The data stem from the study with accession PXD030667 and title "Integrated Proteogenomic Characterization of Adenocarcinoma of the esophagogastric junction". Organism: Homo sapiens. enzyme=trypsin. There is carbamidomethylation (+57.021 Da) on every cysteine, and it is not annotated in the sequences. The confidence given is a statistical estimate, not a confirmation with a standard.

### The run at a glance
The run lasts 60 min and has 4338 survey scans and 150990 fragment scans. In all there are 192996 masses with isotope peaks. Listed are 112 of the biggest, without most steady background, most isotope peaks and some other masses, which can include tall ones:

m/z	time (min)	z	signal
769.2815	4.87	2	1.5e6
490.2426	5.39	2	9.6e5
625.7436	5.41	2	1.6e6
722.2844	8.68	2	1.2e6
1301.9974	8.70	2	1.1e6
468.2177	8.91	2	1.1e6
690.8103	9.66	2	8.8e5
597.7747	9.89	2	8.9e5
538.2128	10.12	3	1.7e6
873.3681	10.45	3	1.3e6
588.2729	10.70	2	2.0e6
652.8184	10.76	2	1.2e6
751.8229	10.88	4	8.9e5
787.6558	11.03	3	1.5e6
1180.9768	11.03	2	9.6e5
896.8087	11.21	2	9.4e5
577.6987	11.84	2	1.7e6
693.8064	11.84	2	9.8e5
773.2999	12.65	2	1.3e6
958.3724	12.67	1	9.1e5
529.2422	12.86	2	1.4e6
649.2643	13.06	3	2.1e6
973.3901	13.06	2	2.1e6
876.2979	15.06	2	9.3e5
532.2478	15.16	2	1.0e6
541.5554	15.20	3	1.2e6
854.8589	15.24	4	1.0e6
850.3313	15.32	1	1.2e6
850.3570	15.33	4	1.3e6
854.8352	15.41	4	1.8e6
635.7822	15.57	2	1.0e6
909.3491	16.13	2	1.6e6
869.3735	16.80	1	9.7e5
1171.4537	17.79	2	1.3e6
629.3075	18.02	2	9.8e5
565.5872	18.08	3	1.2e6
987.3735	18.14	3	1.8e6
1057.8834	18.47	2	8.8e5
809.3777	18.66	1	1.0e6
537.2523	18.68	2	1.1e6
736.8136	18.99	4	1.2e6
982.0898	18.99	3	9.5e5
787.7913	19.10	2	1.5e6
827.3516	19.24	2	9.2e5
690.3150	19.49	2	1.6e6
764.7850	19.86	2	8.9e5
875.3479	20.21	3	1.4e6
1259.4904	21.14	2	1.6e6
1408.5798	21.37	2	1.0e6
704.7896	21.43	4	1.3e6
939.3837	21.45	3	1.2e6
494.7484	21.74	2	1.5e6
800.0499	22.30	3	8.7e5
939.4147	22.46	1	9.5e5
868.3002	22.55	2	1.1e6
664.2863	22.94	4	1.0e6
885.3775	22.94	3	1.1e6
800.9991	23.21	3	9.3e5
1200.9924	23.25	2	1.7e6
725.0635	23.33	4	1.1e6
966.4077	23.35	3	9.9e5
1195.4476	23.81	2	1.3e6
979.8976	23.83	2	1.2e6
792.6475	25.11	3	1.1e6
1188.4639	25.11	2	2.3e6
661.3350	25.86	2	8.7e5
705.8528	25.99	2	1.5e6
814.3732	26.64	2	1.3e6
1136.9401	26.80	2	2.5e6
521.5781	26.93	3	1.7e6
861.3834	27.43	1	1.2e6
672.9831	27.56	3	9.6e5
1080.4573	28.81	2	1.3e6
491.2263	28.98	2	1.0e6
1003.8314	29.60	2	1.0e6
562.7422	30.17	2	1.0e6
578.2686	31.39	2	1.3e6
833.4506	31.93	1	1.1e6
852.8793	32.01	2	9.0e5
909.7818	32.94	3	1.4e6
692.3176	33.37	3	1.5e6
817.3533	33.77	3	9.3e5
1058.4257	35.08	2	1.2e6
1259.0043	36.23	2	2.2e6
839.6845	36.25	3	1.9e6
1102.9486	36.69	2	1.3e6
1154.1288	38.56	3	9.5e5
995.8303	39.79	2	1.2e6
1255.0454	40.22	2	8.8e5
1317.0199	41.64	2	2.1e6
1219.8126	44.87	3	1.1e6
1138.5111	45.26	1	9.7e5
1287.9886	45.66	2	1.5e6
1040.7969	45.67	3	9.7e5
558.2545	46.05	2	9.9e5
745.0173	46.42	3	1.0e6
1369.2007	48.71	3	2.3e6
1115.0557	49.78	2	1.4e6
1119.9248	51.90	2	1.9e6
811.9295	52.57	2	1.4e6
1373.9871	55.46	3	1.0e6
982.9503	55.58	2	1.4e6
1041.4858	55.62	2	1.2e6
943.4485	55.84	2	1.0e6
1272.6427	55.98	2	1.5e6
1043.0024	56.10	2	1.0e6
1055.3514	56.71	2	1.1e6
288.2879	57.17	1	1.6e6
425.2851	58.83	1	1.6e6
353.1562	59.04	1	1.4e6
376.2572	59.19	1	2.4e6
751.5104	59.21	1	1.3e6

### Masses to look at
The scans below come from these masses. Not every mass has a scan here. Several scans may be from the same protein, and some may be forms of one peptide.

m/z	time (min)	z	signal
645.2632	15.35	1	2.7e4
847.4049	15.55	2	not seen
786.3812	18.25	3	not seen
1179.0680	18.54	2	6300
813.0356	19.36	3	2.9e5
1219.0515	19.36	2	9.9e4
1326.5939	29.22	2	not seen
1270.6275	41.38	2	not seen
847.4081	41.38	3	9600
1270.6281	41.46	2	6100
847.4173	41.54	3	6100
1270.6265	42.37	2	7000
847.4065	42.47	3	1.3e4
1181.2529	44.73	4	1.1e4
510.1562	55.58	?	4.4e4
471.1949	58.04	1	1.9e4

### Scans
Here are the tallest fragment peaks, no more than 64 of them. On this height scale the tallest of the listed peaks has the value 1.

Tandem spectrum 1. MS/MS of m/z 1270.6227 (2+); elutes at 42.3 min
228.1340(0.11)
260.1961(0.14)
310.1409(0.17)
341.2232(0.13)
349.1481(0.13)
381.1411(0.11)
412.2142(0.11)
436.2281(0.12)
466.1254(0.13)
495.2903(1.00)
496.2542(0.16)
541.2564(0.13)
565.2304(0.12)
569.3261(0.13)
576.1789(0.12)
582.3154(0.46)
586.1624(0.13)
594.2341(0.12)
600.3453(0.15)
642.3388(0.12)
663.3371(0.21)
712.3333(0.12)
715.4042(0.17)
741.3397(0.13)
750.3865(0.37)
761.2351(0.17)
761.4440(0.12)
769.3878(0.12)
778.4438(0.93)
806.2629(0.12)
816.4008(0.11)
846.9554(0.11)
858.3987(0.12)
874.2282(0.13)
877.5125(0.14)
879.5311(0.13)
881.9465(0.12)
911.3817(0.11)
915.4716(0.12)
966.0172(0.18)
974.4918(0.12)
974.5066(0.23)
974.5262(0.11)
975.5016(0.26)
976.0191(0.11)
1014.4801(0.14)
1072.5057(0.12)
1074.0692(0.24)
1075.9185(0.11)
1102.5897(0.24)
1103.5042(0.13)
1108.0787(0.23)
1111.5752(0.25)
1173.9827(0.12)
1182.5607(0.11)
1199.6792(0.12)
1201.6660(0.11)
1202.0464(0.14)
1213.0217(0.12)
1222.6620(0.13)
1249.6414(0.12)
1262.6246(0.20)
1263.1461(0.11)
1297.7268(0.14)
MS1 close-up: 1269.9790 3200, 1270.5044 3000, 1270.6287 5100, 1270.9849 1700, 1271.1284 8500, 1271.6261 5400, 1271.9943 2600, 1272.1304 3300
ID: NLS[Phospho]PTPASPNQGPPPQVPVSPGPPK
Probability correct: 35%
Close rivals: NLSPT[Phospho]PASPNQGPPPQVPVSPGPPK 30%; NLSPTPAS[Phospho]PNQGPPPQVPVSPGPPK 25%
Too few site-determining ions to place the modification firmly.
From: Endoplasmic reticulum junction formation protein lunapark (LNPK, Q9C0E8)
What each peak is (top candidate): 228.1340 b2, 341.2232 y3, 495.2903 y5, 582.3154 y6, 600.3453 y12²⁺, 663.3371 b7-H3PO4, 750.3865 b8-H3PO4, 778.4438 y8, 846.9554 y17²⁺, 877.5125 y9, 881.9465 y18-NH3²⁺, 966.0172 y20-NH3²⁺, 974.5262 y20²⁺, 1108.0787 y23-H3PO4²⁺, 1199.6792 y12

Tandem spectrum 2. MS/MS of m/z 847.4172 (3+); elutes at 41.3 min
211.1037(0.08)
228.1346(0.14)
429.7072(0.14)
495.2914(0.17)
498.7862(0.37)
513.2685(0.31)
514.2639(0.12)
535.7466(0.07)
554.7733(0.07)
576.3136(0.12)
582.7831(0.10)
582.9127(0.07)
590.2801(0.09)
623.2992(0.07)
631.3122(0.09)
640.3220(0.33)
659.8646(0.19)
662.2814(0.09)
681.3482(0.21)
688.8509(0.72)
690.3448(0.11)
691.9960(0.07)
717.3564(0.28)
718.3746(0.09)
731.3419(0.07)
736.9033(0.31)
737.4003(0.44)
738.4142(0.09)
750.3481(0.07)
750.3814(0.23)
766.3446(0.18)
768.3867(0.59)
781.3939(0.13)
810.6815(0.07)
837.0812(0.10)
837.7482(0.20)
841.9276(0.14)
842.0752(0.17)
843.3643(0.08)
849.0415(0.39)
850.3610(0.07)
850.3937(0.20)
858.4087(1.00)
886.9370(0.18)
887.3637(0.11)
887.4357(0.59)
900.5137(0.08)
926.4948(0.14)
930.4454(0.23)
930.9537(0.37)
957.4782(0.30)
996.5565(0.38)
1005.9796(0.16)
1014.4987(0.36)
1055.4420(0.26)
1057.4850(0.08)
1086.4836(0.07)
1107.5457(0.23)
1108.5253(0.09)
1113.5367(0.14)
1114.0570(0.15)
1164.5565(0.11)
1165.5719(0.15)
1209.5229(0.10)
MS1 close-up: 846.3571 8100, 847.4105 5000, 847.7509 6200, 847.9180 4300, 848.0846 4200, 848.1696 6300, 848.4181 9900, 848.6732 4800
ID: NLSPTPASPNQGPPPQVPVS[Phospho]PGPPK
Probability correct: 99%
From: Endoplasmic reticulum junction formation protein lunapark (LNPK, Q9C0E8)
What each peak is: 211.1037 b2-NH3, 228.1346 b2, 429.7072 y8²⁺, 495.2914 y5, 513.2685 b5, 582.7831 y11-H2O²⁺, 631.3122 y12-H2O²⁺, 640.3220 y12²⁺, 662.2814 y6, 681.3482 b7, 688.8509 y13²⁺, 717.3564 y14²⁺, 750.3814 b8-H2O, 768.3867 b8, 781.3939 y15²⁺, 858.4087 y8, 886.9370 y17²⁺, 930.4454 y18²⁺, 930.9537 y18²⁺ iso1, 957.4782 y9, 1005.9796 y20-NH3²⁺, 1014.4987 y20²⁺, 1107.5457 b11, 1113.5367 y22²⁺, 1164.5565 b12, 1165.5719 y11-NH3

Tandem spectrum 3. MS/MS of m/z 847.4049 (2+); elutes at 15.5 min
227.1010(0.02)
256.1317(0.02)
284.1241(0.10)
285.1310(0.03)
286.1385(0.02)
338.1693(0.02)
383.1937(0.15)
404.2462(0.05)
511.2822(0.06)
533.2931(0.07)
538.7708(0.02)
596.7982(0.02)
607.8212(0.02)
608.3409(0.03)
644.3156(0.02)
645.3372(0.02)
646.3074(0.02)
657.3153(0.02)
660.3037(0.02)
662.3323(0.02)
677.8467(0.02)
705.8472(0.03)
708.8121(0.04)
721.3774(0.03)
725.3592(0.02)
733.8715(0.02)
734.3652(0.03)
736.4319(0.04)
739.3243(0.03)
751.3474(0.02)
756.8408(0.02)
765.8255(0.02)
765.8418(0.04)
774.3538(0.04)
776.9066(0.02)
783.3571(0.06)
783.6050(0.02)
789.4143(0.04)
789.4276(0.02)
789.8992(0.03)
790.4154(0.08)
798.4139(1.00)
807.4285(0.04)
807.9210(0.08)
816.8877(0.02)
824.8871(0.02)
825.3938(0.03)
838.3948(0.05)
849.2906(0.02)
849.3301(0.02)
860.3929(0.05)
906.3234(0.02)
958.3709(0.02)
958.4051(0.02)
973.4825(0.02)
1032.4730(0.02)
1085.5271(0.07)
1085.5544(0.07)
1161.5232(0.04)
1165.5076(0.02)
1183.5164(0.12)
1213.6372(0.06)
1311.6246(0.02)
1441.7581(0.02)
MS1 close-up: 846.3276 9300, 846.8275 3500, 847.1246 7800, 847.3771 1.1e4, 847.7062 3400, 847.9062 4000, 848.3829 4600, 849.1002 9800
ID: TPSKPPAQLS[Phospho]PS[Phospho]VPK
Probability correct: 55%
Close rivals: TPSPKPAQLS[Phospho]PS[Phospho]VPK 30%
The peaks leave doubt about the order of one residue pair.
From: DNA repair protein XRCC1 (XRCC1, P18887), if the peptide is right
What each peak is (top candidate): 286.1385 b3, 511.2822 b5, 608.3409 b6, 725.3592 b14-H3PO4²⁺, 765.8418 b14-NH3²⁺, 774.3538 b14²⁺, 789.4276 b8-H2O, 790.4154 b8-NH3, 798.4139 precursor-H3PO4²⁺, 807.4285 b8, 838.3948 precursor-H2O²⁺, 1085.5271 y10-H3PO4, 1165.5076 y10-H2O, 1183.5164 y10

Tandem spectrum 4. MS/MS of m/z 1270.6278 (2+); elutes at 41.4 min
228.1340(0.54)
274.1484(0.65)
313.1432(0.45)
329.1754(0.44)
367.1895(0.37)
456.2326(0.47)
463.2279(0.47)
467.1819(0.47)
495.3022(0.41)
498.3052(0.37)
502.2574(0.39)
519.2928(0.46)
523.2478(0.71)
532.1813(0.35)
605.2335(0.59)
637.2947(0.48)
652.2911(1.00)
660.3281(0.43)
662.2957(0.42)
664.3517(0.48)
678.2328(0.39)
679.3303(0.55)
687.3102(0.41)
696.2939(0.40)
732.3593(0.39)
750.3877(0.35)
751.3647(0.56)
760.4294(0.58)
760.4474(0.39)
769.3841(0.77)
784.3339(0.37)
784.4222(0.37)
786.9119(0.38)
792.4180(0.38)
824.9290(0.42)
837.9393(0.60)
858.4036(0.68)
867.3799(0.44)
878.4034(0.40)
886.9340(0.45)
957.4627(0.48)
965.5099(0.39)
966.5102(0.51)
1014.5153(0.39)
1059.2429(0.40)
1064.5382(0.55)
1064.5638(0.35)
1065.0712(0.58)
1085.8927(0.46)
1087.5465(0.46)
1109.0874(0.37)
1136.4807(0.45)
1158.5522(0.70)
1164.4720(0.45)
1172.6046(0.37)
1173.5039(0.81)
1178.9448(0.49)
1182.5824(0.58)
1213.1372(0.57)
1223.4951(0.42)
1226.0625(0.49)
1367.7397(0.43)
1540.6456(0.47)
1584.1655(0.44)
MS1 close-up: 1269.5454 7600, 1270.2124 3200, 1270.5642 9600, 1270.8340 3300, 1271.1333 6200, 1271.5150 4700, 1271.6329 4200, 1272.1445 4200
Same neutral mass as scan 2, in a different charge state and at about the same time. Recurring here: that scan's b2, y5, y6, y8, y9, y17²⁺ and y20²⁺.
ID: NLSPTPASPNQGPPPQVPVS[Phospho]PGPPK
Probability correct: 90%
From: Endoplasmic reticulum junction formation protein lunapark (LNPK, Q9C0E8)
What each peak is: 228.1340 b2, 495.3022 y5, 519.2928 internal PPPQV, 662.2957 y6, 750.3877 b8-H2O, 751.3647 b8-NH3, 760.4294 y8-H3PO4, 837.9393 y17-H3PO4²⁺, 858.4036 y8, 886.9340 y17²⁺, 957.4627 y9, 965.5099 y20-H3PO4²⁺, 1014.5153 y20²⁺, 1064.5638 y22-H3PO4²⁺, 1065.0712 y22-H3PO4²⁺ iso1, 1182.5824 y11

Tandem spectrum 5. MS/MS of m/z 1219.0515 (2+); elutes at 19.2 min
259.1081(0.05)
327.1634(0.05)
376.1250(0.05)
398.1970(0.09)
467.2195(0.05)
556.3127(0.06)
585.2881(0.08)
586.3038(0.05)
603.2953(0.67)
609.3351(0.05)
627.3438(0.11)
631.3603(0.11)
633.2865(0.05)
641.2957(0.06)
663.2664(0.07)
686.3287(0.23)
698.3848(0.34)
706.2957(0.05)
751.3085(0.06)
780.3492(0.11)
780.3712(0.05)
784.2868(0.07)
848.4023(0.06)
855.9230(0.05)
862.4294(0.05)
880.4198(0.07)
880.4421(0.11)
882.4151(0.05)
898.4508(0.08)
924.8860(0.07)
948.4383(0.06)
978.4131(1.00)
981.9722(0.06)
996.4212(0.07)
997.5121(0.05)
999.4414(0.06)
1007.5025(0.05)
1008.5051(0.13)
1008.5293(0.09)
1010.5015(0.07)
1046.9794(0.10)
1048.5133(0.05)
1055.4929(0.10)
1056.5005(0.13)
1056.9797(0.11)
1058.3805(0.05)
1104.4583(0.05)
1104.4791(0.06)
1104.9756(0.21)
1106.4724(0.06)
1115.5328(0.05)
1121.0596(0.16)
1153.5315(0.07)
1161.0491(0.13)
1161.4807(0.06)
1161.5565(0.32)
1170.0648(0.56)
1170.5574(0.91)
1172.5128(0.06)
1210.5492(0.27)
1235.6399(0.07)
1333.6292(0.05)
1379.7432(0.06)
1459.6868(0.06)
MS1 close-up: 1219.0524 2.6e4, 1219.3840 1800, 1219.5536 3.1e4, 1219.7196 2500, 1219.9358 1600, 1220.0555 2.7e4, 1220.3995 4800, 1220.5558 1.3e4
ID: TKPTQAAGPSS[Phospho]PQKPPT[Phospho]PEETK
Probability correct: 60%
Close rivals: TKPTQAAGPS[Phospho]SPQKPPT[Phospho]PEETK 25%
Too few site-determining ions to place the modification firmly.
From: DNA repair protein XRCC1 (XRCC1, P18887)
What each peak is (top candidate): 327.1634 internal PTQ, 376.1250 internal PPT[Phospho], 585.2881 y5-H2O, 603.2953 y5, 609.3351 b6-H2O, 627.3438 b6, 686.3287 y6-H3PO4, 698.3848 b7, 880.4421 y8-H3PO4, 978.4131 y8, 981.9722 b19-H3PO4²⁺, 996.4212 y18-H2O²⁺, 1008.5051 b11-H3PO4, 1008.5293 y9-H3PO4, 1055.4929 y20-H3PO4²⁺, 1104.4791 y20²⁺, 1106.4724 b11, 1170.0648 precursor-H3PO4²⁺, 1170.5574 precursor-H3PO4²⁺ iso1, 1459.6868 b14

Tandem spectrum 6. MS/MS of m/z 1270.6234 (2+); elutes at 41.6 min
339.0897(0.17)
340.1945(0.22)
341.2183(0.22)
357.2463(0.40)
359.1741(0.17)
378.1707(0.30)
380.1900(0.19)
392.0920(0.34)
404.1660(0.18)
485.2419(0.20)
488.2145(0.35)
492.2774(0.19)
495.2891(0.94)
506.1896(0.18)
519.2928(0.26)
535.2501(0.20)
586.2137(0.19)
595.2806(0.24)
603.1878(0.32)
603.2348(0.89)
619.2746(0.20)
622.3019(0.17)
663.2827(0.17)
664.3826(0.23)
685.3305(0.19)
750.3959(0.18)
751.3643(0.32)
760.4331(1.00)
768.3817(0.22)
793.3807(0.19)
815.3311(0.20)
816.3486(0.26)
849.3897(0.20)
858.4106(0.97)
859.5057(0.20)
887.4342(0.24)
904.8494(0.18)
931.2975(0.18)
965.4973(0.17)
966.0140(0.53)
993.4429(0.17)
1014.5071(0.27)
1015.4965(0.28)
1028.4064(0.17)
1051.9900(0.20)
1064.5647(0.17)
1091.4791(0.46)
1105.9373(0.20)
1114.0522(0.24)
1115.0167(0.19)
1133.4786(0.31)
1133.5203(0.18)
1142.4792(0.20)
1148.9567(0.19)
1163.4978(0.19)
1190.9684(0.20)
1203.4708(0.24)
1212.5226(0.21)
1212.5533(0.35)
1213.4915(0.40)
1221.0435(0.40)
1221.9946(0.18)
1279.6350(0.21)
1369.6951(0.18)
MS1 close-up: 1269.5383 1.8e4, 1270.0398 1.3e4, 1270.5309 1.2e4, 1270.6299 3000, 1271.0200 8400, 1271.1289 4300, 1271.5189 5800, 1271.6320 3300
Same neutral mass as scan 2, in a different charge state and at about the same time. Shared peaks include that scan's b8, y5, y8 and y20²⁺.
ID: NLSPTPASPNQGPPPQVPVS[Phospho]PGPPK
Probability correct: 90%
From: Endoplasmic reticulum junction formation protein lunapark (LNPK, Q9C0E8)
What each peak is: 341.2183 y3, 380.1900 internal QGPP, 495.2891 y5, 519.2928 internal PPPQV, 595.2806 internal PASPNQ, 751.3643 b8-NH3, 760.4331 y8-H3PO4, 768.3817 b8, 858.4106 y8, 859.5057 y9-H3PO4, 965.4973 y20-H3PO4²⁺, 1014.5071 y20²⁺, 1064.5647 y22-H3PO4²⁺, 1279.6350 y12

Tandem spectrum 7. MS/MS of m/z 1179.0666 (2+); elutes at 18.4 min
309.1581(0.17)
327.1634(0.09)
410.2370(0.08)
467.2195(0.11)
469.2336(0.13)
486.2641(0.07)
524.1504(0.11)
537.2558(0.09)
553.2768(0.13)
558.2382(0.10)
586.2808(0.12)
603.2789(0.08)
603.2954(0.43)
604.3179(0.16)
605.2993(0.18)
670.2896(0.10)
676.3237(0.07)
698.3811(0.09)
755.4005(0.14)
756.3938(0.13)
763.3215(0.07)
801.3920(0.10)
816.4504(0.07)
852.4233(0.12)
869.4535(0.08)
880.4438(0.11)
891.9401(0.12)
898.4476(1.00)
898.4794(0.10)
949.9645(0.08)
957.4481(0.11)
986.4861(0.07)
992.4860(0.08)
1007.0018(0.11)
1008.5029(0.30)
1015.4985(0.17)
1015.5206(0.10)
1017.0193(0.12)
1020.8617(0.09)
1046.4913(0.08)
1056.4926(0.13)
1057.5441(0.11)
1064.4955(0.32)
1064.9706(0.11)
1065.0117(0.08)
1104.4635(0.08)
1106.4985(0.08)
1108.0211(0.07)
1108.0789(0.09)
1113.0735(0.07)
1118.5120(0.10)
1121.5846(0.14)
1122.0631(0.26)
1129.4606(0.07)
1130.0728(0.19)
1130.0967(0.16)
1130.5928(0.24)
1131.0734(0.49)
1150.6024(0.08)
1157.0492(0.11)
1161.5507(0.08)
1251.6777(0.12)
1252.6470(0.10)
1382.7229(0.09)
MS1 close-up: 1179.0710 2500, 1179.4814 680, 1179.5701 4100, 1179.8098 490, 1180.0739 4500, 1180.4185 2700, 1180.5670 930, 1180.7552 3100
ID: TKPTQAAGPSS[Phospho]PQKPPTPEETK
Probability correct: 65%
Close rivals: TKPTQAAGPS[Phospho]SPQKPPTPEETK 25%
Too few site-determining ions to place the modification firmly.
From: DNA repair protein XRCC1 (XRCC1, P18887)
What each peak is (top candidate): 327.1634 internal PTQ, 410.2370 b4-H2O, 603.2954 y5, 698.3811 b7, 755.4005 b8, 801.3920 y7, 852.4233 y17-H3PO4²⁺, 880.4438 y8-H2O, 898.4476 y8, 1008.5029 b11-H3PO4, 1046.4913 b20-H2O²⁺, 1064.4955 y20²⁺, 1130.0728 precursor-H3PO4²⁺

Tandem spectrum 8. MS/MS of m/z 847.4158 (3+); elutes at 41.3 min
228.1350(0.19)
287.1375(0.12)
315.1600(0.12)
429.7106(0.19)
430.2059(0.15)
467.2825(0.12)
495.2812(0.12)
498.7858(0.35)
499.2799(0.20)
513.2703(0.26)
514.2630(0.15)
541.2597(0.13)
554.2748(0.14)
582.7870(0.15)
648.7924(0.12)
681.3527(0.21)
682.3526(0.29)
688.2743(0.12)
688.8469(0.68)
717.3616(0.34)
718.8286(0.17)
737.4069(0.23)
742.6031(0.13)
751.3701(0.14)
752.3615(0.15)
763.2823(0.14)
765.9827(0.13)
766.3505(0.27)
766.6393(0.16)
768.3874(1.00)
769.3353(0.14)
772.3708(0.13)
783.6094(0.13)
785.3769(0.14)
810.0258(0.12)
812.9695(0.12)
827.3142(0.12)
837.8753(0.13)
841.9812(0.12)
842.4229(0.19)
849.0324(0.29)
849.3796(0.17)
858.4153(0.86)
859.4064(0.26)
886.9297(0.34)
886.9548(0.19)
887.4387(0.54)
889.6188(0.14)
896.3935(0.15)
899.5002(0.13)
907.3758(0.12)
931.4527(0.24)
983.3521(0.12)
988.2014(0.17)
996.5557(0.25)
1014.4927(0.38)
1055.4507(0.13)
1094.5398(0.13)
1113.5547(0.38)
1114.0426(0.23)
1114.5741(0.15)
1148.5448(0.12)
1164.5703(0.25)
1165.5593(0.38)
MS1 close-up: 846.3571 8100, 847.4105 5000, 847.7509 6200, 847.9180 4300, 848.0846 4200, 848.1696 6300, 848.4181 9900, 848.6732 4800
The same precursor as scan 2 and at about the same time. Recurring here: that scan's b12, y8, y8²⁺, y13²⁺, y14²⁺, y17²⁺, y20²⁺ and y22²⁺.
ID: NLSPTPASPNQGPPPQVPVS[Phospho]PGPPK
Probability correct: 90%
From: Endoplasmic reticulum junction formation protein lunapark (LNPK, Q9C0E8)
What each peak is: 228.1350 b2, 429.7106 y8²⁺, 513.2703 b5, 582.7870 y11-H2O²⁺, 681.3527 b7, 688.8469 y13²⁺, 717.3616 y14²⁺, 751.3701 b8-NH3, 768.3874 b8, 858.4153 y8, 886.9297 y17²⁺, 887.4387 y17²⁺ iso1, 1014.4927 y20²⁺, 1113.5547 y22²⁺, 1148.5448 y23-NH3²⁺, 1164.5703 b12, 1165.5593 y11-NH3

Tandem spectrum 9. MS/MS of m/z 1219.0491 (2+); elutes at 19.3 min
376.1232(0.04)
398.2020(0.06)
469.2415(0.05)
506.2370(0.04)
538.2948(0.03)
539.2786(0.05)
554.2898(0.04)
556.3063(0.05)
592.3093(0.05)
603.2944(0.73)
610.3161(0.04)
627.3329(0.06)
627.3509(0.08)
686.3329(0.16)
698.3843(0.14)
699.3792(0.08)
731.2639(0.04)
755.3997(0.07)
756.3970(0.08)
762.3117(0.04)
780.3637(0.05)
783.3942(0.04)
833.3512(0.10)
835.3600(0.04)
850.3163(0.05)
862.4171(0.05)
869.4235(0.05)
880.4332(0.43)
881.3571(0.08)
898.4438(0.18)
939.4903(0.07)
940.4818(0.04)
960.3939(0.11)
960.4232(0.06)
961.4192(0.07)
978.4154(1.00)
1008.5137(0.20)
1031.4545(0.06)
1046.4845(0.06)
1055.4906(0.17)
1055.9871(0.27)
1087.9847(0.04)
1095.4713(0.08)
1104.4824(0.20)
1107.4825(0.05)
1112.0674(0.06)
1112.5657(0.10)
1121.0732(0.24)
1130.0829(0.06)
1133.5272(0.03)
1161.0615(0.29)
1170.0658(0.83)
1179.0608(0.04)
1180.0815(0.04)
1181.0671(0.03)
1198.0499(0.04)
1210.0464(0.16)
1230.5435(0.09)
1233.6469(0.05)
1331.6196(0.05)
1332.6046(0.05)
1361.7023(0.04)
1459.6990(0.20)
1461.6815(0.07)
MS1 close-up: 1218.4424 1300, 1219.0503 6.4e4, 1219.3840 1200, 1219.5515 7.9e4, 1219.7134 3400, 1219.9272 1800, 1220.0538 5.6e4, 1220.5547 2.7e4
ID: TKPTQAAGPSS[Phospho]PQKPPT[Phospho]PEETK
Probability correct: 95%
From: DNA repair protein XRCC1 (XRCC1, P18887)
What each peak is: 376.1232 internal PPT[Phospho], 398.2020 internal PTQA, 469.2415 internal PTQAA, 506.2370 y4, 538.2948 b5-H2O, 539.2786 b5-NH3, 556.3063 b5, 603.2944 y5, 610.3161 b6-NH3, 627.3509 b6, 686.3329 y6-H3PO4, 698.3843 b7, 731.2639 internal PPT[Phospho]PEE, 755.3997 b8, 783.3942 y7-H3PO4, 833.3512 y14-NH3²⁺, 880.4332 y8-H3PO4, 881.3571 y7, 939.4903 b10, 960.3939 y8-H2O, 978.4154 y8, 1008.5137 b11-H3PO4, 1046.4845 b20-H3PO4²⁺, 1055.4906 y20-H3PO4²⁺, 1055.9871 y20-H3PO4²⁺ iso1, 1095.4713 b20²⁺, 1104.4824 y20²⁺, 1170.0658 precursor-H3PO4²⁺, 1210.0464 precursor-H2O²⁺, 1233.6469 b13-H3PO4, 1331.6196 b13, 1361.7023 b14-H3PO4, 1459.6990 b14

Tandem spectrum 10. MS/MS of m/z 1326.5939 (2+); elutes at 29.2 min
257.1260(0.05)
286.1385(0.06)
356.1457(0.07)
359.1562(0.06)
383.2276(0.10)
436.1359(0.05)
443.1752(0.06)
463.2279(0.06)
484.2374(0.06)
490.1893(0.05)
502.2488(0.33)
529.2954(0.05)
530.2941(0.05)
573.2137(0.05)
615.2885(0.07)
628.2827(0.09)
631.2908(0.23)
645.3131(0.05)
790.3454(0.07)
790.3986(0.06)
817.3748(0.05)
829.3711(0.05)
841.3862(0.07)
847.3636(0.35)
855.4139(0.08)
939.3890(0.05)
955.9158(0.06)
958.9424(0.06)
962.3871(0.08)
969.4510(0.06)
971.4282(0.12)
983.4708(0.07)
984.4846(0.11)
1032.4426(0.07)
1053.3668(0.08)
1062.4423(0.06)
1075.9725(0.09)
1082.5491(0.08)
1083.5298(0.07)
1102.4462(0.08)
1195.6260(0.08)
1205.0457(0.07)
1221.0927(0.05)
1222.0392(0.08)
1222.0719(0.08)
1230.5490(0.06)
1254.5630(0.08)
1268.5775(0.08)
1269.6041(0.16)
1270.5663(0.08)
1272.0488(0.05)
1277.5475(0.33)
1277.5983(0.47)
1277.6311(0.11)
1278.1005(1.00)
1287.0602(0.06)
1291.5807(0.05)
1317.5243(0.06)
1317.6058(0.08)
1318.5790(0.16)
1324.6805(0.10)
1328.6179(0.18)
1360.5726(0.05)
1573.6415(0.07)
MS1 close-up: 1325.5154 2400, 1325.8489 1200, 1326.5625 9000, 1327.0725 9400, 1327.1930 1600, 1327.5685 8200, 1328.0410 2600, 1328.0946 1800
ID: IPATEQTNQVIEKAS[Phospho]DSEEPEEK
Probability correct: 99%
From: Endoplasmic reticulum junction formation protein lunapark (LNPK, Q9C0E8)
What each peak is: 356.1457 internal EEP, 359.1562 internal TEQ, 383.2276 b4, 443.1752 internal SEEP, 484.2374 y4-H2O, 502.2488 y4, 631.2908 y5, 847.3636 y7, 855.4139 b8, 962.3871 y8, 983.4708 b9, 1062.4423 y18-NH3²⁺, 1075.9725 b19²⁺, 1082.5491 b10, 1102.4462 y10-H3PO4, 1195.6260 b11, 1230.5490 y11-H3PO4, 1277.5983 precursor-H3PO4²⁺, 1278.1005 precursor-H3PO4²⁺ iso1, 1324.6805 b12

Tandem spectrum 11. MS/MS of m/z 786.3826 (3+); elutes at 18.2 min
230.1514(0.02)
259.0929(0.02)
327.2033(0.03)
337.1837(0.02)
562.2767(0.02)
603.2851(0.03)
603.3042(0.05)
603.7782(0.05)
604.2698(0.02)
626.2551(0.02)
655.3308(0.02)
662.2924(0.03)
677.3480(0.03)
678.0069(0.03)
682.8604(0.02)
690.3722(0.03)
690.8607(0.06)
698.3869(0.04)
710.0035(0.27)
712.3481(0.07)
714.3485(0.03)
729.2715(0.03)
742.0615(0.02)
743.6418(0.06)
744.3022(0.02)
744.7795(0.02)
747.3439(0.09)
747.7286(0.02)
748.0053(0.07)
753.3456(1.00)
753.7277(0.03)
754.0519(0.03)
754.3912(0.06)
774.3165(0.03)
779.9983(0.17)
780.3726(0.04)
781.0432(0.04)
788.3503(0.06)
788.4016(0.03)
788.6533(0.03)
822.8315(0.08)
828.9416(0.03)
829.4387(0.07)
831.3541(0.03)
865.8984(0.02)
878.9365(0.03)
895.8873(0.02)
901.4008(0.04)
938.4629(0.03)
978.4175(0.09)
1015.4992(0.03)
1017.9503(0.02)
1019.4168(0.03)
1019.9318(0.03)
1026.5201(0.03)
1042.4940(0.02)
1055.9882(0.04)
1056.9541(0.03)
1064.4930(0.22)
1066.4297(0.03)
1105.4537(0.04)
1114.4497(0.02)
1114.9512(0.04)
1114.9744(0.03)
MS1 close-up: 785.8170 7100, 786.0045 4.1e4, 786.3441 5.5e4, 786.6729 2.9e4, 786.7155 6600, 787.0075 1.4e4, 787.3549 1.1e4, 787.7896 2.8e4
Against scan 9, the neutral mass is about 79.96 Da lighter. The peaks in common include that scan's b7, y5 and y8. Shifted by that mass, divided by the ion's charge: that scan's y20²⁺ to 1064.4930.
ID: TKPTQAAGPSSPQKPPT[Phospho]PEETK
Probability correct: 90%
From: DNA repair protein XRCC1 (XRCC1, P18887)
What each peak is: 230.1514 b2, 259.0929 internal EE, 327.2033 b3, 603.3042 y5, 690.3722 b14²⁺, 698.3869 b7, 710.0035 y20³⁺, 753.3456 y13²⁺, 753.7277 precursor-H3PO4³⁺, 780.3726 precursor-H2O³⁺, 828.9416 b17-H3PO4²⁺, 865.8984 y16²⁺, 978.4175 y8, 1015.4992 y20-H3PO4²⁺, 1026.5201 b11, 1055.9882 y20-NH3²⁺, 1064.4930 y20²⁺

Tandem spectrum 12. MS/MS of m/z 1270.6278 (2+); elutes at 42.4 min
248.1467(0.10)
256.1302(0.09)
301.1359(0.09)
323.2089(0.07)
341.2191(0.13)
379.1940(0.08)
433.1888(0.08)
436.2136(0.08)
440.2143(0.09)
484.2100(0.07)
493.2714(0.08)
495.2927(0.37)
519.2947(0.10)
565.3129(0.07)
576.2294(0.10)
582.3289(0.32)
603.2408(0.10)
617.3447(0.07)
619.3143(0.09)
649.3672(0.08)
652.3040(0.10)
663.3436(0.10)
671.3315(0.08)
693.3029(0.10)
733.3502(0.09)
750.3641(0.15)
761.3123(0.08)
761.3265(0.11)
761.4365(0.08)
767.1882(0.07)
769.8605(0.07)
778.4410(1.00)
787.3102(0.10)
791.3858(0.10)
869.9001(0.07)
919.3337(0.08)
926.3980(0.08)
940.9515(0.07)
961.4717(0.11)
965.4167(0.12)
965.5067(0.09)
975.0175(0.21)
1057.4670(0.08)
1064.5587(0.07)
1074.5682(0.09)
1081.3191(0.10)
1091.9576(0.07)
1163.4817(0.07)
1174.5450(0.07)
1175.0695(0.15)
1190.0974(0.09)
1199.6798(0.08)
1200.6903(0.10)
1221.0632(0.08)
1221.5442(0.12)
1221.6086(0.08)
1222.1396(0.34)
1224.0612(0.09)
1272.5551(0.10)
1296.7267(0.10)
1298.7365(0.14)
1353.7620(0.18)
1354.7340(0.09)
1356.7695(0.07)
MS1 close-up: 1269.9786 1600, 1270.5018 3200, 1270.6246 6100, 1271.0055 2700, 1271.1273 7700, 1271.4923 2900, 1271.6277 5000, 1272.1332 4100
ID: NLSPTPAS[Phospho]PNQGPPPQVPVSPGPPK
Probability correct: 35%
Close rivals: NLSPT[Phospho]PASPNQGPPPQVPVSPGPPK 30%; NLS[Phospho]PTPASPNQGPPPQVPVSPGPPK 25%
Too few site-determining ions to place the modification firmly.
From: Endoplasmic reticulum junction formation protein lunapark (LNPK, Q9C0E8)
What each peak is (top candidate): 323.2089 y3-H2O, 341.2191 y3, 495.2927 y5, 519.2947 internal PPPQV, 582.3289 y6, 663.3436 b7-H2O, 750.3641 b8-H3PO4, 778.4410 y8, 961.4717 b10-H3PO4, 965.5067 y20-H3PO4²⁺, 1064.5587 y22-H3PO4²⁺, 1199.6798 y12, 1200.6903 y12 iso1, 1296.7267 y13, 1353.7620 y14

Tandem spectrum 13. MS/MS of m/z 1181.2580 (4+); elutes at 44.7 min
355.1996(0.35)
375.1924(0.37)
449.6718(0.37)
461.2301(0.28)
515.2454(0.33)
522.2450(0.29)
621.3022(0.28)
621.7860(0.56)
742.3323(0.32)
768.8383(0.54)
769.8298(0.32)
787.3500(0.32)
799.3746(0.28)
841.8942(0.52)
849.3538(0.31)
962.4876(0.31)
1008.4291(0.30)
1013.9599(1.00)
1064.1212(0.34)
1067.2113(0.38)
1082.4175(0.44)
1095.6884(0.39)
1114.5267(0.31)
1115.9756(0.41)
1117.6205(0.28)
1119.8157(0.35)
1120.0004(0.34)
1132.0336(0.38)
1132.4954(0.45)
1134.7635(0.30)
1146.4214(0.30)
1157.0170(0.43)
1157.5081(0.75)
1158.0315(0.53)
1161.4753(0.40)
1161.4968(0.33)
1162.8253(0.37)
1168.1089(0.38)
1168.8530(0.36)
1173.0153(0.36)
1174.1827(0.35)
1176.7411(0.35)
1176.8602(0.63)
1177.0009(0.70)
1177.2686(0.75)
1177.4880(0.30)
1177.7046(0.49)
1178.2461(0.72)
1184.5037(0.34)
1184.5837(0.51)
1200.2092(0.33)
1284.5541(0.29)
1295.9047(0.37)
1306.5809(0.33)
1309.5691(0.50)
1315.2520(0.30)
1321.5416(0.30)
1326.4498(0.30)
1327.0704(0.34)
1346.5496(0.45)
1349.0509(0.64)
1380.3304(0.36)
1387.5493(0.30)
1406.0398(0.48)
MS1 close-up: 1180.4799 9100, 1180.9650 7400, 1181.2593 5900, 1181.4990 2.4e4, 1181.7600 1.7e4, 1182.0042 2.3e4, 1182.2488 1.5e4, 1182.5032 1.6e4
ID: no reliable match

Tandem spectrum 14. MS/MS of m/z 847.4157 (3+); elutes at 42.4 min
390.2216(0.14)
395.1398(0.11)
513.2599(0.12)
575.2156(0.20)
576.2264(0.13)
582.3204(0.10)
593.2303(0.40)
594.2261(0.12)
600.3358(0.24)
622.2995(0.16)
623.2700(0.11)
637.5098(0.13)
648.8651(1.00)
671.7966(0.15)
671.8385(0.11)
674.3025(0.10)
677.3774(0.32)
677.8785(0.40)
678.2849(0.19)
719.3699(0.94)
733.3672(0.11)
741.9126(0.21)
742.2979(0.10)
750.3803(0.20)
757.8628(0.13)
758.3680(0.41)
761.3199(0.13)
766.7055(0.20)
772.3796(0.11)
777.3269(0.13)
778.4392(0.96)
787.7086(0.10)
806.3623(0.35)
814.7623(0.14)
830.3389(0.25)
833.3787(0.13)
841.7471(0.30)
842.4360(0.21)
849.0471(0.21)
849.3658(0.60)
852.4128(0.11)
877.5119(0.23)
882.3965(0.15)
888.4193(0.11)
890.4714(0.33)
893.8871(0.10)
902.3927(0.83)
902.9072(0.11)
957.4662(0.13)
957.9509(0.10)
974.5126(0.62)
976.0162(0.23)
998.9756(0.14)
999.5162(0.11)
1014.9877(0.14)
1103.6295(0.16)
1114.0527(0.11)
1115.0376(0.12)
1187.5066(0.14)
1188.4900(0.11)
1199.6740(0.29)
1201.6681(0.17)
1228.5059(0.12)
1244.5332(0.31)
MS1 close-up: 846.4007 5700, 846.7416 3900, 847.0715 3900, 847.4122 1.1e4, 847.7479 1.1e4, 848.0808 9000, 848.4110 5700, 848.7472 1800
ID: NLS[Phospho]PTPASPNQGPPPQVPVSPGPPK
Probability correct: 85%
Close rivals: NLSPT[Phospho]PASPNQGPPPQVPVSPGPPK 5%
Too few site-determining ions to place the modification firmly.
From: Endoplasmic reticulum junction formation protein lunapark (LNPK, Q9C0E8)
What each peak is (top candidate): 575.2156 b5-H2O, 582.3204 y6, 593.2303 b5, 600.3358 y12²⁺, 648.8651 y13²⁺, 677.3774 y14²⁺, 677.8785 y14²⁺ iso1, 750.3803 b8-H3PO4, 761.3199 b7, 778.4392 y8, 814.7623 precursor-H3PO4³⁺, 830.3389 b8-H2O, 841.7471 precursor-NH3³⁺, 877.5119 y9, 890.4714 y18²⁺, 974.5126 y20²⁺, 1187.5066 b11, 1199.6740 y12, 1244.5332 b12

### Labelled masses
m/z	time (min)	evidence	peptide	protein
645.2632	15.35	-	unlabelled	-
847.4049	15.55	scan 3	TPSKPPAQLS[Phospho]PS[Phospho]VPK (uncertain)	XRCC1, if the peptide is right
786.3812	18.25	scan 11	TKPTQAAGPSSPQKPPT[Phospho]PEETK	XRCC1
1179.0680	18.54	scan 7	TKPTQAAGPSS[Phospho]PQKPPTPEETK (site uncertain)	XRCC1
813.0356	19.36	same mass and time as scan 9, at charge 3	TKPTQAAGPSS[Phospho]PQKPPT[Phospho]PEETK	XRCC1
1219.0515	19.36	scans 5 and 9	TKPTQAAGPSS[Phospho]PQKPPT[Phospho]PEETK	XRCC1
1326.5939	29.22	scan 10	IPATEQTNQVIEKAS[Phospho]DSEEPEEK	LNPK
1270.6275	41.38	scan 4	NLSPTPASPNQGPPPQVPVS[Phospho]PGPPK	LNPK
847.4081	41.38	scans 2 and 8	NLSPTPASPNQGPPPQVPVS[Phospho]PGPPK	LNPK
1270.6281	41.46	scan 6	NLSPTPASPNQGPPPQVPVS[Phospho]PGPPK	LNPK
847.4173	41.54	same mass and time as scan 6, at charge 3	NLSPTPASPNQGPPPQVPVS[Phospho]PGPPK	LNPK
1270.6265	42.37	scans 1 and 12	NLSPTPAS[Phospho]PNQGPPPQVPVSPGPPK (site uncertain)	LNPK
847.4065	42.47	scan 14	NLS[Phospho]PTPASPNQGPPPQVPVSPGPPK (site uncertain)	LNPK
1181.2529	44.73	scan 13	unlabelled	-
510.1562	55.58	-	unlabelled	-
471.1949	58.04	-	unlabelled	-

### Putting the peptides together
- Scans 1, 2, 4, 6, 8, 10, 12 and 14: 2 peptides of Endoplasmic reticulum junction formation protein lunapark (LNPK, Q9C0E8). These scans cover residues 175-199 and 370-392 of its 428 residues.